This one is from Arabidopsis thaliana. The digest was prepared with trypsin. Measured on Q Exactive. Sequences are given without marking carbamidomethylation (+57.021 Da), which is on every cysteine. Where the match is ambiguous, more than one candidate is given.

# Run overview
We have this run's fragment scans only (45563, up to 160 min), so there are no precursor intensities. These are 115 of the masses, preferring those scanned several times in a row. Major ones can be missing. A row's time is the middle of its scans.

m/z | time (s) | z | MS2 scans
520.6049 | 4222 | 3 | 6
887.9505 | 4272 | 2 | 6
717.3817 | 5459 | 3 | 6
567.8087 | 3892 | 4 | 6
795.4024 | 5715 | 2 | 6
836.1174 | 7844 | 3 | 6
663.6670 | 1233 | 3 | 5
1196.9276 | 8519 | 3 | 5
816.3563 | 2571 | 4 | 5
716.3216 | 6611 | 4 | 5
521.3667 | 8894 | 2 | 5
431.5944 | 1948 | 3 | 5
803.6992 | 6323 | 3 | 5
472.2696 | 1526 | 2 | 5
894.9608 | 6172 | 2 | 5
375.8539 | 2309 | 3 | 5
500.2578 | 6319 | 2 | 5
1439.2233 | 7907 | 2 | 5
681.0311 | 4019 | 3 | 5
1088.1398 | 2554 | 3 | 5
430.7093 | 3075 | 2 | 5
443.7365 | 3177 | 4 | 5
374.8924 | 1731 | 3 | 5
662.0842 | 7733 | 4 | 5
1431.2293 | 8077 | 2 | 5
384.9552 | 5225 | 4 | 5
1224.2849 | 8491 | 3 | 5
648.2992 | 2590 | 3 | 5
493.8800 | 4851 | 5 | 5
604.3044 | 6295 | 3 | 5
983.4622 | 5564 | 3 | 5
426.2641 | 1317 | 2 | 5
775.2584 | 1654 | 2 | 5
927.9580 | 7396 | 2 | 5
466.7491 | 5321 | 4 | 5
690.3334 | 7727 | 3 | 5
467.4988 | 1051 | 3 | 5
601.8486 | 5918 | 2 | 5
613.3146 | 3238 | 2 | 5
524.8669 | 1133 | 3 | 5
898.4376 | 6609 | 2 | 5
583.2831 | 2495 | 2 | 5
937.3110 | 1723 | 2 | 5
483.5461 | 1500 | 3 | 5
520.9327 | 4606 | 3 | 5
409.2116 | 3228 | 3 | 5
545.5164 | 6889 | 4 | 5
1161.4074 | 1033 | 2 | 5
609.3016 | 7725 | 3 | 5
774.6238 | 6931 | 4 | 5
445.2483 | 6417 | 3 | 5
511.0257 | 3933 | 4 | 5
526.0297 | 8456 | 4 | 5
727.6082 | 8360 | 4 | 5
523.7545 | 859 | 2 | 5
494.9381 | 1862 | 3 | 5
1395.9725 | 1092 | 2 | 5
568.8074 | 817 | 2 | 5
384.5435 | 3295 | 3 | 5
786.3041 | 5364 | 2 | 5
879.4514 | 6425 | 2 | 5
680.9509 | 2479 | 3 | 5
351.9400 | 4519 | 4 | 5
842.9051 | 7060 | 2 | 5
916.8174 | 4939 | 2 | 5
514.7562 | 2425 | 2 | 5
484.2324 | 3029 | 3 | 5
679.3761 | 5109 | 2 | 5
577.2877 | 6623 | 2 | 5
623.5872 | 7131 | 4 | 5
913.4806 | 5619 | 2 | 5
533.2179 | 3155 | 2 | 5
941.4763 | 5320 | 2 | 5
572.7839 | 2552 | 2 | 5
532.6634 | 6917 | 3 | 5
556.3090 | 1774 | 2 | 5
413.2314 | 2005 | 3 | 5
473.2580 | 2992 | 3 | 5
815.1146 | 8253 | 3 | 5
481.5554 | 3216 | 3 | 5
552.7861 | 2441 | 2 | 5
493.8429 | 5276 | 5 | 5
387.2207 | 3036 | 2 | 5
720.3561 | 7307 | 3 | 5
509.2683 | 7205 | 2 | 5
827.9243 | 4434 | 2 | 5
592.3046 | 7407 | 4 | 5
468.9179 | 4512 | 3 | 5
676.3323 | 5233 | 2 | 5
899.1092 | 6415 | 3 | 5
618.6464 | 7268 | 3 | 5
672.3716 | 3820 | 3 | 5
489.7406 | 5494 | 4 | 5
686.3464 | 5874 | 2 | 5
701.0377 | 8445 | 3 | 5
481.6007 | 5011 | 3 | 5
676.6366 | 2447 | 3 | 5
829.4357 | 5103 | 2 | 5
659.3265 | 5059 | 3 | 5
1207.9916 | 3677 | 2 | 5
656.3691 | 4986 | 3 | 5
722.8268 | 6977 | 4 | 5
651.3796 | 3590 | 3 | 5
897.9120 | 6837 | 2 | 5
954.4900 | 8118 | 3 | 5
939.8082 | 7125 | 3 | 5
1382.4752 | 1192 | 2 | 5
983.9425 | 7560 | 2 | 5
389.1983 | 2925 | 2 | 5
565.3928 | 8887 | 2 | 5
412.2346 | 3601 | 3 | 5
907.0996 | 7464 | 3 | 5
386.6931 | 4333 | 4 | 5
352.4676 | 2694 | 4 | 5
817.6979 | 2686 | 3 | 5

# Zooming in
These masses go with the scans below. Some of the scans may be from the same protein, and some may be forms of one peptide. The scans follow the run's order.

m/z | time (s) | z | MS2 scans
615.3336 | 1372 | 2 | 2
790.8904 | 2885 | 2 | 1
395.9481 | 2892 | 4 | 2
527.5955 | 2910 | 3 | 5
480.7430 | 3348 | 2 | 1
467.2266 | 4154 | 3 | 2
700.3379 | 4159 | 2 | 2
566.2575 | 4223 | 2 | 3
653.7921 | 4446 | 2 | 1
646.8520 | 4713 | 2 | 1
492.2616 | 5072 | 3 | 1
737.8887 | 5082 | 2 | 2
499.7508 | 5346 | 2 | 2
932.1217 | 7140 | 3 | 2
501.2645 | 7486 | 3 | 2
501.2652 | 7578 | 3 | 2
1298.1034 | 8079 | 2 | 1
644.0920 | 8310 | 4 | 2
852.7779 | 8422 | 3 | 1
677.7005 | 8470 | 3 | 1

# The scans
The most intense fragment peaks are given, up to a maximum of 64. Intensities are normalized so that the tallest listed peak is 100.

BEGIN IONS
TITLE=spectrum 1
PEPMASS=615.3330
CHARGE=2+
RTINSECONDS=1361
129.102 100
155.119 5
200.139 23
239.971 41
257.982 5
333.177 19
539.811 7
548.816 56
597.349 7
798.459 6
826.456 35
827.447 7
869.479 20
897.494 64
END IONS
Assigned peaks:
333.177: y3 +KAD
597.349: b6
826.456: b9 +ASA
897.494: b10 +A
548.816: b12++ +KA
539.811: b12-H2O++
798.459: a9
200.139: internal-AK
Candidate: LRGQAAASAAKAD 85%

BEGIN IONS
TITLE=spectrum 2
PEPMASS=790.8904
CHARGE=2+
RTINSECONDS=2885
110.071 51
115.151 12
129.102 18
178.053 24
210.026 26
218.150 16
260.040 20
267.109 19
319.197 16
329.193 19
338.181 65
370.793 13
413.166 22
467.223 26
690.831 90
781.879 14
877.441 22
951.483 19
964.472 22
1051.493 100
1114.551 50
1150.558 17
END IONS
Assigned peaks:
218.150: y2 +AK
319.197: y3 +T
951.483: y8
1114.551: y9 +Y
690.831: y11++ +HE
338.181: b3 +SIH
467.223: b4 +E
129.102: y1-H2O
781.879: precursor-H2O++
267.109: internal-HE
110.071: Imm-H
Candidate: SIHEYNNEKFTAK 99%

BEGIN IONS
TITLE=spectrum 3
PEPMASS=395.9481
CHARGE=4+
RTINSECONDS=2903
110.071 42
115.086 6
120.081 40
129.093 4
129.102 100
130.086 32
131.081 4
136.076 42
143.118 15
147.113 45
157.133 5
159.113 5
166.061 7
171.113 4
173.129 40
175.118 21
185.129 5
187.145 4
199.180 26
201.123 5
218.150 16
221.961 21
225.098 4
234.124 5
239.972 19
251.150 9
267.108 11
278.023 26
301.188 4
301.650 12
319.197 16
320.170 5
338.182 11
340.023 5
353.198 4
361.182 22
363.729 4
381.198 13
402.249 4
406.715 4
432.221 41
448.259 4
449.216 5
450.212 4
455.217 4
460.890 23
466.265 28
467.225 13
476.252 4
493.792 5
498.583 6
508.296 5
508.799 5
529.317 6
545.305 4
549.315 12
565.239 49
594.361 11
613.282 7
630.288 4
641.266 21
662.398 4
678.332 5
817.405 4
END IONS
The same neutral mass as scan 2, at another charge and at about the same time. Shared peaks include that scan's b3, b4, y2 and y3.
Assigned peaks:
147.113: y1 +K
218.150: y2 +A
319.197: y3 +T
466.265: y4 +F
594.361: y5 +K
476.252: y8++ +NNE
460.890: y11+++ +HEY
498.583: y12+++ +I
201.123: b2 +SI
338.182: b3 +H
467.225: b4 +E
630.288: b5 +Y
455.217: b11+++
129.102: y1-H2O
130.086: y1-NH3
301.188: y3-H2O
448.259: y4-H2O
353.198: y6-H2O++
320.170: b3-H2O
449.216: b4-H2O
173.129: a2
251.150: internal-IH
267.108: internal-HE
110.071: Imm-H
120.081: Imm-F
136.076: Imm-Y
Candidate: SIHEYNNEKFTAK 99%

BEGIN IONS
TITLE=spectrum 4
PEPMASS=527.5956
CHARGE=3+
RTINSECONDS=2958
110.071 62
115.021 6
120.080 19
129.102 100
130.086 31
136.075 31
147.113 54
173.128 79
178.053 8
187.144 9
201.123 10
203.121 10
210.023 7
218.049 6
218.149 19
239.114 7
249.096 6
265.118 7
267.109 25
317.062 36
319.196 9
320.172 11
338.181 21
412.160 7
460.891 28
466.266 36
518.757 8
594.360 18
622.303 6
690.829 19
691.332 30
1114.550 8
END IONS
Same neutral mass as scan 2, in a different charge state. The peaks in common include that scan's b3, y2, y3, y9 and y11++.
Assigned peaks:
147.113: y1 +K
218.149: y2 +A
319.196: y3 +T
466.266: y4 +F
594.360: y5 +K
1114.550: y9
622.303: y10++ +E
690.829: y11++ +H
460.891: y11+++
201.123: b2 +SI
338.181: b3 +H
129.102: y1-H2O
130.086: y1-NH3
320.172: b3-H2O
173.128: a2
239.114: internal-HE-CO
249.096: internal-HE-H2O
267.109: internal-HE
110.071: Imm-H
120.080: Imm-F
136.075: Imm-Y
691.332: y11++ iso1
Candidate: SIHEYNNEKFTAK 99%

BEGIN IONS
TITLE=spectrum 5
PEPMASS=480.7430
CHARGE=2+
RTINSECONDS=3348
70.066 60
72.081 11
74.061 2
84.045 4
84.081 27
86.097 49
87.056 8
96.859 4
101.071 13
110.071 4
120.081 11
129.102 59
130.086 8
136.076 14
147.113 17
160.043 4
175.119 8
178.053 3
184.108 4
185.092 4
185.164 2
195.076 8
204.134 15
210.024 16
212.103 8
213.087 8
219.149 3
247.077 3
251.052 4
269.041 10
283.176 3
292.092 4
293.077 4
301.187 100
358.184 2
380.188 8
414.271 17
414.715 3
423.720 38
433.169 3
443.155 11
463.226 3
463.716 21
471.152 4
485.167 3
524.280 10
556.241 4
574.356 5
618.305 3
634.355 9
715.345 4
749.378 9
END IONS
Assigned peaks:
147.113: y1 +K
204.134: y2 +G
301.187: y3 +P
414.271: y4 +L
634.355: y6 +GY
749.378: y7 +D
423.720: y8++ +P
212.103: b2 +NP
129.102: y1-H2O
130.086: y1-NH3
283.176: y3-H2O
414.715: y8-H2O++
195.076: b2-NH3
87.056: a1
184.108: a2
185.092: internal-PD-CO
213.087: internal-PD
433.169: internal-PDGY
70.066: Imm-P
84.081: Imm-K-NH3
86.097: Imm-L/I
136.076: Imm-Y
Candidate: NPDGYLPGK 99%

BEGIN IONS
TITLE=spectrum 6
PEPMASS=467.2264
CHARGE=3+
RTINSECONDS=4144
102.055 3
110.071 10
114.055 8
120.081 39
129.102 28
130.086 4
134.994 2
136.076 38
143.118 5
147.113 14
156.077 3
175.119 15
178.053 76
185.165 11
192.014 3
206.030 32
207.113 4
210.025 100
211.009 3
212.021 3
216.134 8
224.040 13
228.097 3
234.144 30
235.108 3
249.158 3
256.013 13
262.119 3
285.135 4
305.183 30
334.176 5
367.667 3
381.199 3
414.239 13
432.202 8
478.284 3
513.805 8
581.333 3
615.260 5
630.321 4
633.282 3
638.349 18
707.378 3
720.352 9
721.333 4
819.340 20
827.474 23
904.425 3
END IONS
Assigned peaks:
147.113: y1 +K
234.144: y2 +S
305.183: y3 +A
581.333: y5 +LY
638.349: y6 +G
432.202: b3 +FFH
633.282: b6 +GGS
819.340: b8 +EG
129.102: y1-H2O
130.086: y1-NH3
216.134: y2-H2O
615.260: b6-H2O
334.176: internal-GLY
102.055: Imm-E
110.071: Imm-H
120.081: Imm-F
136.076: Imm-Y
Candidate: FFHGGSEGLYASK 99%

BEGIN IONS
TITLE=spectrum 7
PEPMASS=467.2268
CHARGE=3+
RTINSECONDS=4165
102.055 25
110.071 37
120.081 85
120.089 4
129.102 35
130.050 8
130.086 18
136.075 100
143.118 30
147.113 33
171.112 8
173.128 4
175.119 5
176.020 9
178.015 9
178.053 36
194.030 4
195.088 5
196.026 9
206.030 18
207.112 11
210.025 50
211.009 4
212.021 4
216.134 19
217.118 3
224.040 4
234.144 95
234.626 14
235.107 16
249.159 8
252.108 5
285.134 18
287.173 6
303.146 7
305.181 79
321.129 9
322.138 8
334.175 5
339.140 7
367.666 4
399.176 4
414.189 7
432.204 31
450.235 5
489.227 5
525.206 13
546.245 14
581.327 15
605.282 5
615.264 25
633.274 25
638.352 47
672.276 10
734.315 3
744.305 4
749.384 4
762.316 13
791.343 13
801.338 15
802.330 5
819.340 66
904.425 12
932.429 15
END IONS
Same precursor as scan 6 and at about the same time. The peaks in common include that scan's b3, b6, b8, y1, y2, y3, y5 and y6.
Assigned peaks:
147.113: y1 +K
234.144: y2 +S
305.181: y3 +A
234.626: y4++ +Y
581.327: y5 +L
638.352: y6 +G
432.204: b3 +FFH
489.227: b4 +G
546.245: b5 +G
633.274: b6 +S
762.316: b7 +E
819.340: b8 +G
932.429: b9 +L
129.102: y1-H2O
130.086: y1-NH3
216.134: y2-H2O
217.118: y2-NH3
287.173: y3-H2O
450.235: y4-H2O
749.384: y7-H2O
414.189: b3-H2O
615.264: b6-H2O
744.305: b7-H2O
801.338: b8-H2O
605.282: a6
791.343: a8
904.425: a9
143.118: internal-GL-CO
171.112: internal-GL
195.088: internal-HG
207.112: internal-YA-CO
235.107: internal-YA
252.108: internal-HGG
285.134: internal-FH
322.138: internal-YAS
334.175: internal-GLY
339.140: internal-HGGS
399.176: internal-FHGG
102.055: Imm-E
110.071: Imm-H
120.081: Imm-F
136.075: Imm-Y
Candidate: FFHGGSEGLYASK 99%

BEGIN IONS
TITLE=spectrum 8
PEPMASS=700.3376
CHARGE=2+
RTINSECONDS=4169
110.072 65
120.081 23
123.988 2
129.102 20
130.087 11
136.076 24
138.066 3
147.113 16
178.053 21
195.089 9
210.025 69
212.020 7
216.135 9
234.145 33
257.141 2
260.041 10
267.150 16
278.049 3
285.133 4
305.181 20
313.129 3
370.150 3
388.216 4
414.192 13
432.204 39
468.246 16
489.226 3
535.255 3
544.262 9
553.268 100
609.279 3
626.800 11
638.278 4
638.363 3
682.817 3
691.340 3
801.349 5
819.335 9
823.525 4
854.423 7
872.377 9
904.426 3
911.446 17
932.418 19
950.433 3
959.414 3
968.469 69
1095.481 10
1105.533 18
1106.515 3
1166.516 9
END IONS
The same neutral mass as scan 7, at another charge and at about the same time. Recurring here: that scan's b3, b4, b8, b9, y1, y2 and y3.
Assigned peaks:
147.113: y1 +K
234.145: y2 +S
305.181: y3 +A
468.246: y4 +Y
854.423: y8
911.446: y9 +G
968.469: y10 +G
1105.533: y11 +H
553.268: y11++
626.800: y12++ +F
432.204: b3 +FFH
489.226: b4 +G
819.335: b8
932.418: b9 +L
1095.481: b10 +Y
1166.516: b11 +A
129.102: y1-H2O
130.087: y1-NH3
216.135: y2-H2O
544.262: y11-H2O++
414.192: b3-H2O
267.150: a2
904.426: a9
691.340: precursor-H2O++
195.089: internal-HG
257.141: internal-FH-CO
285.133: internal-FH
110.072: Imm-H
120.081: Imm-F
136.076: Imm-Y
Candidate: FFHGGSEGLYASK 99%

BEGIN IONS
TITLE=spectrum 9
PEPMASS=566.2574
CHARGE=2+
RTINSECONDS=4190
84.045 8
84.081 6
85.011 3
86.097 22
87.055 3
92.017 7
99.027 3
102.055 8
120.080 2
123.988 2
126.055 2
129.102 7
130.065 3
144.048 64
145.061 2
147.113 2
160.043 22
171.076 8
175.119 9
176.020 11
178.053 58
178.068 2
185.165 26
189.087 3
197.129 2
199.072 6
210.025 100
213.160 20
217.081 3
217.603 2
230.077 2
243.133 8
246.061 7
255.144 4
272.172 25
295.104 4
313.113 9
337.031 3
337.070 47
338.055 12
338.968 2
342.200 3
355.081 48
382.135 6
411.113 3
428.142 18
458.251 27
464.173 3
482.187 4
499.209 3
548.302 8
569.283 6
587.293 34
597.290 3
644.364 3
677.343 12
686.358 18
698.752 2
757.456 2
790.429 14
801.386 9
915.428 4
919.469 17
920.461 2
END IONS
Assigned peaks:
175.119: y1 +R
272.172: y2 +P
458.251: y3 +W
587.293: y4 +E
686.358: y5 +V
801.386: y6 +D
915.428: y7 +N
217.081: b2 +ES
255.144: y2-NH3
569.283: y4-H2O
199.072: b2-H2O
313.113: b3-H2O
428.142: b4-H2O
102.055: a1
189.087: a2
84.045: Imm-E-H2O
87.055: Imm-N
Candidate: ESNDVEWPR 99%

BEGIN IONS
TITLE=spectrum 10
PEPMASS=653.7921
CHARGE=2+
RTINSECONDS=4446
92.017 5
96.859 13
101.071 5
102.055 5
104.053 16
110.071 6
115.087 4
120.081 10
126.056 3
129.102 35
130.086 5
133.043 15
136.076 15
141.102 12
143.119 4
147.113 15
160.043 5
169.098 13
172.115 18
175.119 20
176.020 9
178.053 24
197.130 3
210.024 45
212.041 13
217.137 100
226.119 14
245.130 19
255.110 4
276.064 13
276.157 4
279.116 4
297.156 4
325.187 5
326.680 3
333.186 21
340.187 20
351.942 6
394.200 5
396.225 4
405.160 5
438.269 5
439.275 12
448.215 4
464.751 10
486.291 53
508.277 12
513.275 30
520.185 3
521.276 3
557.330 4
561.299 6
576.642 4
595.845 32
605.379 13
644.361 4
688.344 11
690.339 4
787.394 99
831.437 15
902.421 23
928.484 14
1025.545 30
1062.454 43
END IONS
Assigned peaks:
175.119: y1 +R
333.186: y3 +GT
448.215: y4 +D
561.299: y5 +L
690.339: y6 +E
787.394: y7 +P
394.200: y7++
902.421: y8 +D
1062.454: y9 +C
245.130: b2 +MI
405.160: b3 +C
520.185: b4 +D
217.137: a2
340.187: internal-PEL
102.055: Imm-E
104.053: Imm-M
133.043: Imm-C(cam)
Candidate: MICDPELDGTR 99%

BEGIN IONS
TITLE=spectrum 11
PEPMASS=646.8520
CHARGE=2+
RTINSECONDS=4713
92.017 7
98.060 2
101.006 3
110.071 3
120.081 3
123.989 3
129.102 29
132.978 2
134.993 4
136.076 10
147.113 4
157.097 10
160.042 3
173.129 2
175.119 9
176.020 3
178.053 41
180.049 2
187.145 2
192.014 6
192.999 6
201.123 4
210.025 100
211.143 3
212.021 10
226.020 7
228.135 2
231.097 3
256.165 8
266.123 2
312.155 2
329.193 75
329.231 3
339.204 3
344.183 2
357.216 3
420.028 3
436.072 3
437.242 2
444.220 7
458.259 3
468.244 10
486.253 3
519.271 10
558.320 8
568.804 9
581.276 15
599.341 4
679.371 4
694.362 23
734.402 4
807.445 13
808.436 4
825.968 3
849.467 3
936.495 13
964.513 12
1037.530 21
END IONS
Assigned peaks:
175.119: y1 +R
329.193: y3 +PG
444.220: y4 +D
581.276: y5 +H
694.362: y6 +I
807.445: y7 +I
936.495: y8 +E
1037.530: y9 +T
519.271: y9++
568.804: y10++ +V
157.097: b2 +GV
256.165: b3 +V
357.216: b4 +T
486.253: b5 +E
599.341: b6 +I
849.467: b8 +IH
964.513: b9 +D
339.204: b4-H2O
468.244: b5-H2O
129.102: a2
458.259: a5
173.129: internal-VT-CO
201.123: internal-VT
231.097: internal-TE
344.183: internal-TEI
110.071: Imm-H
Candidate: GVVTEIIHDPGR 99%

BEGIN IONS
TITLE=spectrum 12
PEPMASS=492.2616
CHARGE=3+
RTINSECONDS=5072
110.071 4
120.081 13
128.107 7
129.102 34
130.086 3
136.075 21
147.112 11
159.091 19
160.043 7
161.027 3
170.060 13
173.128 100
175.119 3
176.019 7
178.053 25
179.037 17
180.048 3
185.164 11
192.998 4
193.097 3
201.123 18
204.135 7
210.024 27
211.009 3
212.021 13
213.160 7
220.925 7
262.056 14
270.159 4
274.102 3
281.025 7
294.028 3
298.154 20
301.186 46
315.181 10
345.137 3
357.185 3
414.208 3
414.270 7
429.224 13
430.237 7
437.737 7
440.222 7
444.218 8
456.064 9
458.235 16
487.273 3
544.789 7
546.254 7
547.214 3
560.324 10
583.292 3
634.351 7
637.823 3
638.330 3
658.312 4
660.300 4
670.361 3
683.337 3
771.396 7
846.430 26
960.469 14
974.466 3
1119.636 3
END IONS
Relative to scan 5, this peptide measures about 514.29 Da heavier. The peaks in common include scan 5's y1, y2, y3, y4 and y6.
Assigned peaks:
147.112: y1 +K
204.135: y2 +G
301.186: y3 +P
414.270: y4 +L
634.351: y6 +GY
846.430: y8 +PD
960.469: y9 +N
544.789: y10++ +K
637.823: y11++ +W
201.123: b2 +TV
129.102: y1-H2O
130.086: y1-NH3
173.128: a2
315.181: internal-WK
429.224: internal-WKN
546.254: internal-PDGYL
136.075: Imm-Y
159.091: Imm-W
638.330: y11++ iso1
Candidate: TVWKNPDGYLPGK 99%

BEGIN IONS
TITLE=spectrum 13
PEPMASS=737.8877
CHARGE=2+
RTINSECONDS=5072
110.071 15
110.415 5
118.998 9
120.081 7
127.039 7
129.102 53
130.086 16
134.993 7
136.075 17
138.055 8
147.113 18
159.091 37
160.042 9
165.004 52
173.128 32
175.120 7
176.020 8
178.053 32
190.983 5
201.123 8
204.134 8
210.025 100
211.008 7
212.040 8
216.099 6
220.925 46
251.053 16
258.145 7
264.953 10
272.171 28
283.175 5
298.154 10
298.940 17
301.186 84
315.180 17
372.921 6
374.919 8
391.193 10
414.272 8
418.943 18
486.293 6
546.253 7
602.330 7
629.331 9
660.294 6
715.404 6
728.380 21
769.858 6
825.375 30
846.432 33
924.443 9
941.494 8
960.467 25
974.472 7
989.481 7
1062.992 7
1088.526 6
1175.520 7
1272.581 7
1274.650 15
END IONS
Same neutral mass as scan 12, in a different charge state and at about the same time. Recurring here: that scan's b2, y1, y2, y3, y4, y8 and y9.
Assigned peaks:
147.113: y1 +K
204.134: y2 +G
301.186: y3 +P
414.272: y4 +L
846.432: y8
960.467: y9 +N
1274.650: y11 +WK
201.123: b2 +TV
629.331: b5 +WKN
129.102: y1-H2O
130.086: y1-NH3
283.175: y3-H2O
173.128: a2
546.253: internal-PDGYL
136.075: Imm-Y
159.091: Imm-W
Candidate: TVWKNPDGYLPGK 99%

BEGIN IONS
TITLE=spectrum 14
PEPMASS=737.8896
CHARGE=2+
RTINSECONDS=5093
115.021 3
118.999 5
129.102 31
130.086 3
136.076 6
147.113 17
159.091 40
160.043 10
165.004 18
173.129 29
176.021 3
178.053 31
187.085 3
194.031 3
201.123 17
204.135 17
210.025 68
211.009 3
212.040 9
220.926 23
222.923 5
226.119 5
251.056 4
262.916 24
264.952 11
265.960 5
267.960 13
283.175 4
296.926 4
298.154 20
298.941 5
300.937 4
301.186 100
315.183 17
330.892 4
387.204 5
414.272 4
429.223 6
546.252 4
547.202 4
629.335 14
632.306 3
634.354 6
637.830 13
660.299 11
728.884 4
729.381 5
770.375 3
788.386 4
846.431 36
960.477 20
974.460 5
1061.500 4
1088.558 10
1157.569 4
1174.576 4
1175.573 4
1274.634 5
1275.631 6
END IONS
The same neutral mass as scan 12, at another charge and at about the same time. The peaks in common include that scan's y1, y2, y3, y4, y6, y8, y9 and y11++.
Assigned peaks:
147.113: y1 +K
204.135: y2 +G
301.186: y3 +P
414.272: y4 +L
634.354: y6 +GY
846.431: y8 +PD
960.477: y9 +N
1088.558: y10 +K
1274.634: y11 +W
637.830: y11++
201.123: b2 +TV
387.204: b3 +W
629.335: b5 +KN
1061.500: b9
1174.576: b10 +L
129.102: y1-H2O
130.086: y1-NH3
283.175: y3-H2O
1157.569: b10-NH3
173.129: a2
728.884: precursor-H2O++
729.381: precursor-NH3++
315.183: internal-WK
429.223: internal-WKN
546.252: internal-PDGYL
136.076: Imm-Y
159.091: Imm-W
1175.573: b10 iso1
1275.631: y11 iso1
Candidate: TVWKNPDGYLPGK 99%

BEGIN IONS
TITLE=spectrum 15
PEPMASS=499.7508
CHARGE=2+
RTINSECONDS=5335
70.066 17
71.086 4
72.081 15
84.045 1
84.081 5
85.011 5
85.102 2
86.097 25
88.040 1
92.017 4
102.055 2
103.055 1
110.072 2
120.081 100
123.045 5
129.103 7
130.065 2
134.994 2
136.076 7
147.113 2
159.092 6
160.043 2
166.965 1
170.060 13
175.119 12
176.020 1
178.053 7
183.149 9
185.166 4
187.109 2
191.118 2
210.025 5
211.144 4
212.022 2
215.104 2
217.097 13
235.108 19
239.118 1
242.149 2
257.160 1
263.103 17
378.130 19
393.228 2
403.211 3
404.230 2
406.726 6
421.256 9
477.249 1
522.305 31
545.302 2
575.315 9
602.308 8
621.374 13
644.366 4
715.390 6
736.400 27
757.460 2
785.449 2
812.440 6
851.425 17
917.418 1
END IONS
Assigned peaks:
175.119: y1 +R
421.256: y3 +FV
522.305: y4 +T
621.374: y5 +V
736.400: y6 +D
851.425: y7 +D
263.103: b2 +FD
378.130: b3 +D
257.160: y2-NH3
404.230: y3-NH3
235.108: a2
187.109: internal-DV-CO
215.104: internal-DV
72.081: Imm-V
88.040: Imm-D
120.081: Imm-F
Candidate: FDDVTFVR 99%

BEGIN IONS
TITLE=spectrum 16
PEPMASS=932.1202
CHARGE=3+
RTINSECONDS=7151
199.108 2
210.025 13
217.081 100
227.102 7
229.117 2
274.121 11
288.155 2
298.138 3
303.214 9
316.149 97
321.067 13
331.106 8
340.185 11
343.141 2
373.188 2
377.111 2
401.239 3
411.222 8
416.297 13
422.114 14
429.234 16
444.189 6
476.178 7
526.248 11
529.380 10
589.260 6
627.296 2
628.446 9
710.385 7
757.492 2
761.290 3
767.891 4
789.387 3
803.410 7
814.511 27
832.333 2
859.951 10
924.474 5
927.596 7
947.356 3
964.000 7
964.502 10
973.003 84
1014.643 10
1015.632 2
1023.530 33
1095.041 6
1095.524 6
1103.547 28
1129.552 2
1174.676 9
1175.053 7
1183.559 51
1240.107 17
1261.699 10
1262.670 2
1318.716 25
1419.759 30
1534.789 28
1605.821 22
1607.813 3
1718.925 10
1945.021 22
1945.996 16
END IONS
Assigned peaks:
303.214: y2 +KR
416.297: y3 +I
529.380: y4 +I
628.446: y5 +V
757.492: y6 +E
814.511: y7 +G
927.596: y8 +L
1014.643: y9 +S
1174.676: y10 +C
1261.699: y11 +S
1318.716: y12 +G
1419.759: y13 +T
710.385: y13++
1534.789: y14 +D
767.891: y14++
1605.821: y15 +A
803.410: y15++
1718.925: y16 +L
859.951: y16++
924.474: y17++ +E
1945.021: y18 +P
973.003: y18++
1023.530: y19++ +T
1103.547: y20++ +C
1183.559: y21++ +C
1240.107: y22++ +I
217.081: b2 +SE
316.149: b3 +V
429.234: b4 +I
589.260: b5 +C
964.000: y18-H2O++
964.502: y18-NH3++
1095.041: y20-NH3++
1175.053: y21-NH3++
298.138: b3-H2O
411.222: b4-H2O
832.333: b7-H2O
288.155: a3
401.239: a4
199.108: internal-TP
227.102: internal-PE
229.117: internal-EV
274.121: internal-IC
321.067: internal-CC
340.185: internal-PEL
373.188: internal-VIC
422.114: internal-CCT
526.248: internal-PELAD
627.296: internal-PELADT
Candidate: SEVICCTPELADTGSCSLGEVIIKR 99%

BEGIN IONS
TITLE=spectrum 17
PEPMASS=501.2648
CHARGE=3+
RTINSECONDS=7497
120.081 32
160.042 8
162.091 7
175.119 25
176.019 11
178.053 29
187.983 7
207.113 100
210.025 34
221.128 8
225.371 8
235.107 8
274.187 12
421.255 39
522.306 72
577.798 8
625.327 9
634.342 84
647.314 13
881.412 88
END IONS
Relative to scan 15, this peptide measures about 503.29 Da heavier. The peaks in common include scan 15's y1, y3 and y4. Shifted by that mass: scan 15's b3 to 881.412 (b7 here).
Assigned peaks:
175.119: y1 +R
274.187: y2 +V
421.255: y3 +F
522.306: y4 +T
577.798: y9++
634.342: y10++ +I
235.107: b2 +SF
881.412: b7
207.113: a2
120.081: Imm-F
Candidate: SFIRFDDVTFVR 99%

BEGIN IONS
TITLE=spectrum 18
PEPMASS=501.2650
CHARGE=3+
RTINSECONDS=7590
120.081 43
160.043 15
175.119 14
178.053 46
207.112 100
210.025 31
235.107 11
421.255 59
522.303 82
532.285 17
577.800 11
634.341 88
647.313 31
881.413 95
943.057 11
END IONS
Same precursor as scan 17, but 2 min later. Recurring here: scan 17's b2, b7, y1, y3, y4, y9++ and y10++.
Assigned peaks:
175.119: y1 +R
421.255: y3 +FV
522.303: y4 +T
577.800: y9++
634.341: y10++ +I
235.107: b2 +SF
881.413: b7
207.112: a2
532.285: internal-IRFD
120.081: Imm-F
Candidate: SFIRFDDVTFVR 99%

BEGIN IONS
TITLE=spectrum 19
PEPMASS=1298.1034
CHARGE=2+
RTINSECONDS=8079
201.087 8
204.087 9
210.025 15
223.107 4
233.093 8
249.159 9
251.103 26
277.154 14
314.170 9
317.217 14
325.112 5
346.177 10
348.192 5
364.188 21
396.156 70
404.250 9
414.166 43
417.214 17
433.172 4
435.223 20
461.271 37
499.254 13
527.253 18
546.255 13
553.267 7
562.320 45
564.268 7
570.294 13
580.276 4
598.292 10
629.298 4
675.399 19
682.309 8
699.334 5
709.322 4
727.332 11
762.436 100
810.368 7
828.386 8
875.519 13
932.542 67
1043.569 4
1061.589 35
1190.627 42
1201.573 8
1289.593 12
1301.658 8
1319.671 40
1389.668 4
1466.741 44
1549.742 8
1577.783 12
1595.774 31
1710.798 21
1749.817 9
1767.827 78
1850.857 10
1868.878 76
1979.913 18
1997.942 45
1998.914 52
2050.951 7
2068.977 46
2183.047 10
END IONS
Assigned peaks:
317.217: y3 +GIK
404.250: y4 +S
461.271: y5 +G
562.320: y6 +T
675.399: y7 +L
762.436: y8 +S
875.519: y9 +I
932.542: y10 +G
1061.589: y11 +E
1190.627: y12 +E
1319.671: y13 +E
1466.741: y14 +F
1595.774: y15 +E
1710.798: y16 +D
1767.827: y17 +G
1868.878: y18 +T
2068.977: y20 +AE
251.103: b2 +YS
414.166: b3 +Y
527.253: b4 +L
598.292: b5 +A
727.332: b6 +E
828.386: b7 +T
1043.569: y11-H2O
1301.658: y13-H2O
1577.783: y15-H2O
1749.817: y17-H2O
1850.857: y18-H2O
1979.913: y19-H2O
2050.951: y20-H2O
233.093: b2-H2O
396.156: b3-H2O
580.276: b5-H2O
709.322: b6-H2O
810.368: b7-H2O
223.107: a2
499.254: a4
570.294: a5
699.334: a6
1289.593: precursor-NH3++
201.087: internal-AE
249.159: internal-YL-CO
277.154: internal-YL
314.170: internal-LAE
346.177: internal-SYL-H2O
348.192: internal-YLA
364.188: internal-SYL
435.223: internal-SYLA
Candidate: YSYLAETGDEFEEEGISLTGSGIK 99%

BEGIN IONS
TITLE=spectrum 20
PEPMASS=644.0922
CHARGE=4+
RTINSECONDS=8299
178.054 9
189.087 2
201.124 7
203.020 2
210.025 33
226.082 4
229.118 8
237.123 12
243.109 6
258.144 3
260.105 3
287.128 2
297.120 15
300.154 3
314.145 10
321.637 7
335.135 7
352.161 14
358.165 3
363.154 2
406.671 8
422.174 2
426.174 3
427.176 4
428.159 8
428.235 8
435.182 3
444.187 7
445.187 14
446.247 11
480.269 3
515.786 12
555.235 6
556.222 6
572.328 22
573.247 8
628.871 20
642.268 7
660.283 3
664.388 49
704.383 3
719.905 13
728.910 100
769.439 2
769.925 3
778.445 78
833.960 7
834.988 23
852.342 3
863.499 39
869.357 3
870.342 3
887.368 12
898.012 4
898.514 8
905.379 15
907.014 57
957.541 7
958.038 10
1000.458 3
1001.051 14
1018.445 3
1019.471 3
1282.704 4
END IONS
Assigned peaks:
446.247: y3 +RDR
515.786: y8++
572.328: y9++ +I
628.871: y10++ +I
664.388: y11++ +A
728.910: y12++ +E
778.445: y13++ +V
834.988: y14++ +L
863.499: y15++ +G
907.014: y16++ +S
957.541: y17++ +T
1001.051: y18++ +S
243.109: b2 +QN
314.145: b3 +A
445.187: b4 +M
573.247: b5 +Q
660.283: b6 +S
905.379: b9 +TSG
428.235: y3-H2O
719.905: y12-H2O++
769.439: y13-H2O++
769.925: y13-NH3++
898.012: y16-H2O++
226.082: b2-NH3
297.120: b3-NH3
427.176: b4-H2O
428.159: b4-NH3
555.235: b5-H2O
556.222: b5-NH3
642.268: b6-H2O
887.368: b9-H2O
1000.458: b10-H2O
189.087: internal-ST
201.124: internal-VE-CO
229.118: internal-VE
258.144: internal-SGL
260.105: internal-MQ
300.154: internal-VEA
898.514: y16-H2O++ iso1
958.038: y17++ iso1
Candidate: QNAMQSTSGLVEAIILEVKDRDR 99%

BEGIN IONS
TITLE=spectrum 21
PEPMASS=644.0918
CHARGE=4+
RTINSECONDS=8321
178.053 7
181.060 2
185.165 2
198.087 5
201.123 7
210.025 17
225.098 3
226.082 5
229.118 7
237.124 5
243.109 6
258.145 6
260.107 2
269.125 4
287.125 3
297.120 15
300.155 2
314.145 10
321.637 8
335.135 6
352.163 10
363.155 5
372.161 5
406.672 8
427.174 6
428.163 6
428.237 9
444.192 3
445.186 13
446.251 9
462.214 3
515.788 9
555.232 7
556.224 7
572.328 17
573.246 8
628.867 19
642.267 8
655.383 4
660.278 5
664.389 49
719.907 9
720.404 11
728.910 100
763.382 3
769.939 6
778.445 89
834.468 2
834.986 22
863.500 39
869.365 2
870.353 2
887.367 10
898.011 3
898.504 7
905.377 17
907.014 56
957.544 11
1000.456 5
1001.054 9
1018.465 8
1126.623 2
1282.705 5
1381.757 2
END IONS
The same precursor as scan 20 and at about the same time. Shared peaks include scan 20's y11++, y12++, y13++, y14++, y15++, y16++, y17++ and y18++.
Assigned peaks:
446.251: y3 +RDR
515.788: y8++
572.328: y9++ +I
628.867: y10++ +I
664.389: y11++ +A
728.910: y12++ +E
778.445: y13++ +V
834.986: y14++ +L
863.500: y15++ +G
907.014: y16++ +S
957.544: y17++ +T
1001.054: y18++ +S
243.109: b2 +QN
314.145: b3 +A
445.186: b4 +M
573.246: b5 +Q
660.278: b6 +S
905.377: b9 +TSG
1018.465: b10 +L
428.237: y3-H2O
1126.623: y9-NH3
655.383: y11-H2O++
719.907: y12-H2O++
720.404: y12-NH3++
898.011: y16-H2O++
898.504: y16-NH3++
225.098: b2-H2O
226.082: b2-NH3
297.120: b3-NH3
427.174: b4-H2O
428.163: b4-NH3
555.232: b5-H2O
556.224: b5-NH3
642.267: b6-H2O
887.367: b9-H2O
1000.456: b10-H2O
201.123: internal-VE-CO
229.118: internal-VE
258.145: internal-SGL
260.107: internal-MQ
300.155: internal-VEA
Candidate: QNAMQSTSGLVEAIILEVKDRDR 99%

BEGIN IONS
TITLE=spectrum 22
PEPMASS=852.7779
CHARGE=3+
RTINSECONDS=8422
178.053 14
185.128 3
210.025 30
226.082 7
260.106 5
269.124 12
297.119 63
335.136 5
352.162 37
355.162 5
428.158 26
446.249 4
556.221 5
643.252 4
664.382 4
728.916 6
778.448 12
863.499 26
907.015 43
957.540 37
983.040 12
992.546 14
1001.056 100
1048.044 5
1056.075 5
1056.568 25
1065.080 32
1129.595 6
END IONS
Against scan 21, this peptide measures about 17.03 Da lighter. The peaks in common include scan 21's y3, y11++, y12++, y13++, y15++, y16++, y17++ and y18++. Moved by the same mass: that scan's b2 to 226.082, b3 to 297.119, b4 to 428.158, b5 to 556.221, b6 to 643.252.
Assigned peaks:
446.249: y3 +RDR
664.382: y11++
728.916: y12++ +E
778.448: y13++ +V
863.499: y15++ +GL
907.015: y16++ +S
957.540: y17++ +T
1001.056: y18++ +S
1065.080: y19++ +Q
226.082: b2 +[Gln->pyro-Glu]-QN
297.119: b3 +A
428.158: b4 +M
556.221: b5 +Q
643.252: b6 +S
992.546: y18-NH3++
1056.075: y19-H2O++
1056.568: y19-NH3++
269.124: a3
185.128: internal-AI
260.106: internal-MQ
Candidate: [Gln->pyro-Glu]-QNAMQSTSGLVEAIILEVKDRDR 99%

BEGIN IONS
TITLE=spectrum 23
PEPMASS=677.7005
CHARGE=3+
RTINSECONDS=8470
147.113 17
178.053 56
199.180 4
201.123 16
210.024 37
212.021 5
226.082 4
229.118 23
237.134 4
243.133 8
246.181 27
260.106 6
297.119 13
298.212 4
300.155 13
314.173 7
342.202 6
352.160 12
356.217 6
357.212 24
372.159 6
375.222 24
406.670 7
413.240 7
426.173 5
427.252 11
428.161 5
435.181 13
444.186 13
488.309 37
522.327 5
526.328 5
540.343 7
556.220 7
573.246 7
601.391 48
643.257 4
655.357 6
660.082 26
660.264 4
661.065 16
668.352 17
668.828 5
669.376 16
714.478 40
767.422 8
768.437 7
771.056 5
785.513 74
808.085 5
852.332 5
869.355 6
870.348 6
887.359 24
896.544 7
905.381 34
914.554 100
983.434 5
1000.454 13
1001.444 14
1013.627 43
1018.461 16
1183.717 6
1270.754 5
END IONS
Against scan 21, this peptide measures about 542.26 Da lighter. The peaks in common include scan 21's b5, b6, b9 and b10.
Assigned peaks:
147.113: y1 +K
246.181: y2 +V
375.222: y3 +E
488.309: y4 +L
601.391: y5 +I
714.478: y6 +I
785.513: y7 +A
914.554: y8 +E
1013.627: y9 +V
1183.717: y11 +GL
1270.754: y12 +S
573.246: b5
660.264: b6 +S
905.381: b9 +TSG
1018.461: b10 +L
357.212: y3-H2O
896.544: y8-H2O
226.082: b2-NH3
297.119: b3-NH3
428.161: b4-NH3
556.220: b5-NH3
643.257: b6-NH3
887.359: b9-H2O
1000.454: b10-H2O
1001.444: b10-NH3
201.123: internal-VE-CO
229.118: internal-VE
243.133: internal-LE
260.106: internal-MQ
298.212: internal-AII
300.155: internal-VEA
314.173: internal-EAI
342.202: internal-LVE
356.217: internal-ILE
413.240: internal-LVEA
427.252: internal-EAII
Candidate: QNAMQSTSGLVEAIILEVK 99%

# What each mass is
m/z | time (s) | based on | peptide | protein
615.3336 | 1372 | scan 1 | LRGQAAASAAKAD | RPL8A
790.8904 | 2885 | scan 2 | SIHEYNNEKFTAK | T13M11.2
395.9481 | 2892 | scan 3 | SIHEYNNEKFTAK | T13M11.2
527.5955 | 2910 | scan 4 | SIHEYNNEKFTAK | T13M11.2
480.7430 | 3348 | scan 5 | NPDGYLPGK | T13M11.2
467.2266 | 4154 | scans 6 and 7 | FFHGGSEGLYASK | T13M11.2
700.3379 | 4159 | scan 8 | FFHGGSEGLYASK | T13M11.2
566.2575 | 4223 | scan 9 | ESNDVEWPR | T13M11.2
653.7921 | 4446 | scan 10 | MICDPELDGTR | T13M11.2
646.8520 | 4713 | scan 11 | GVVTEIIHDPGR | RPL8A (or a close relative)
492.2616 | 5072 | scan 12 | TVWKNPDGYLPGK | T13M11.2
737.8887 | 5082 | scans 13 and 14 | TVWKNPDGYLPGK | T13M11.2
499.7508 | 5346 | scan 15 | FDDVTFVR | T13M11.2
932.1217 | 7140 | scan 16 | SEVICCTPELADTGSCSLGEVIIKR | T13M11.2
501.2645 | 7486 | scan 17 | SFIRFDDVTFVR | T13M11.2
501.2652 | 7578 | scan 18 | SFIRFDDVTFVR | T13M11.2
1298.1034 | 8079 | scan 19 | YSYLAETGDEFEEEGISLTGSGIK | T13M11.2
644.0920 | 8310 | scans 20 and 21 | QNAMQSTSGLVEAIILEVKDRDR | T13M11.2
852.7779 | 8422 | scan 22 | [Gln->pyro-Glu]-QNAMQSTSGLVEAIILEVKDRDR | T13M11.2
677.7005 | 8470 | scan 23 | QNAMQSTSGLVEAIILEVK | T13M11.2

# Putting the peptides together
- Scans 1 and 11: 2 peptides of Large ribosomal subunit protein uL2z (RPL8A, P46286). These scans cover residues 43-54 and 246-258 of its 258 residues. 1 of the peptides could also come from a close relative.
- Scans 2, 3, 4, 5, 6, 7, 8, 9, 10, 12, 13, 14, 15, 16, 17, 18, 19, 20, 21, 22 and 23: 12 peptides of Uncharacterized protein T13M11.2 (T13M11.2, Q9SYA2). These scans cover residues 26-38, 43-55, 73-84, 92-114, 122-155, 188-198, 203-215 and 487-510 of its 534 residues.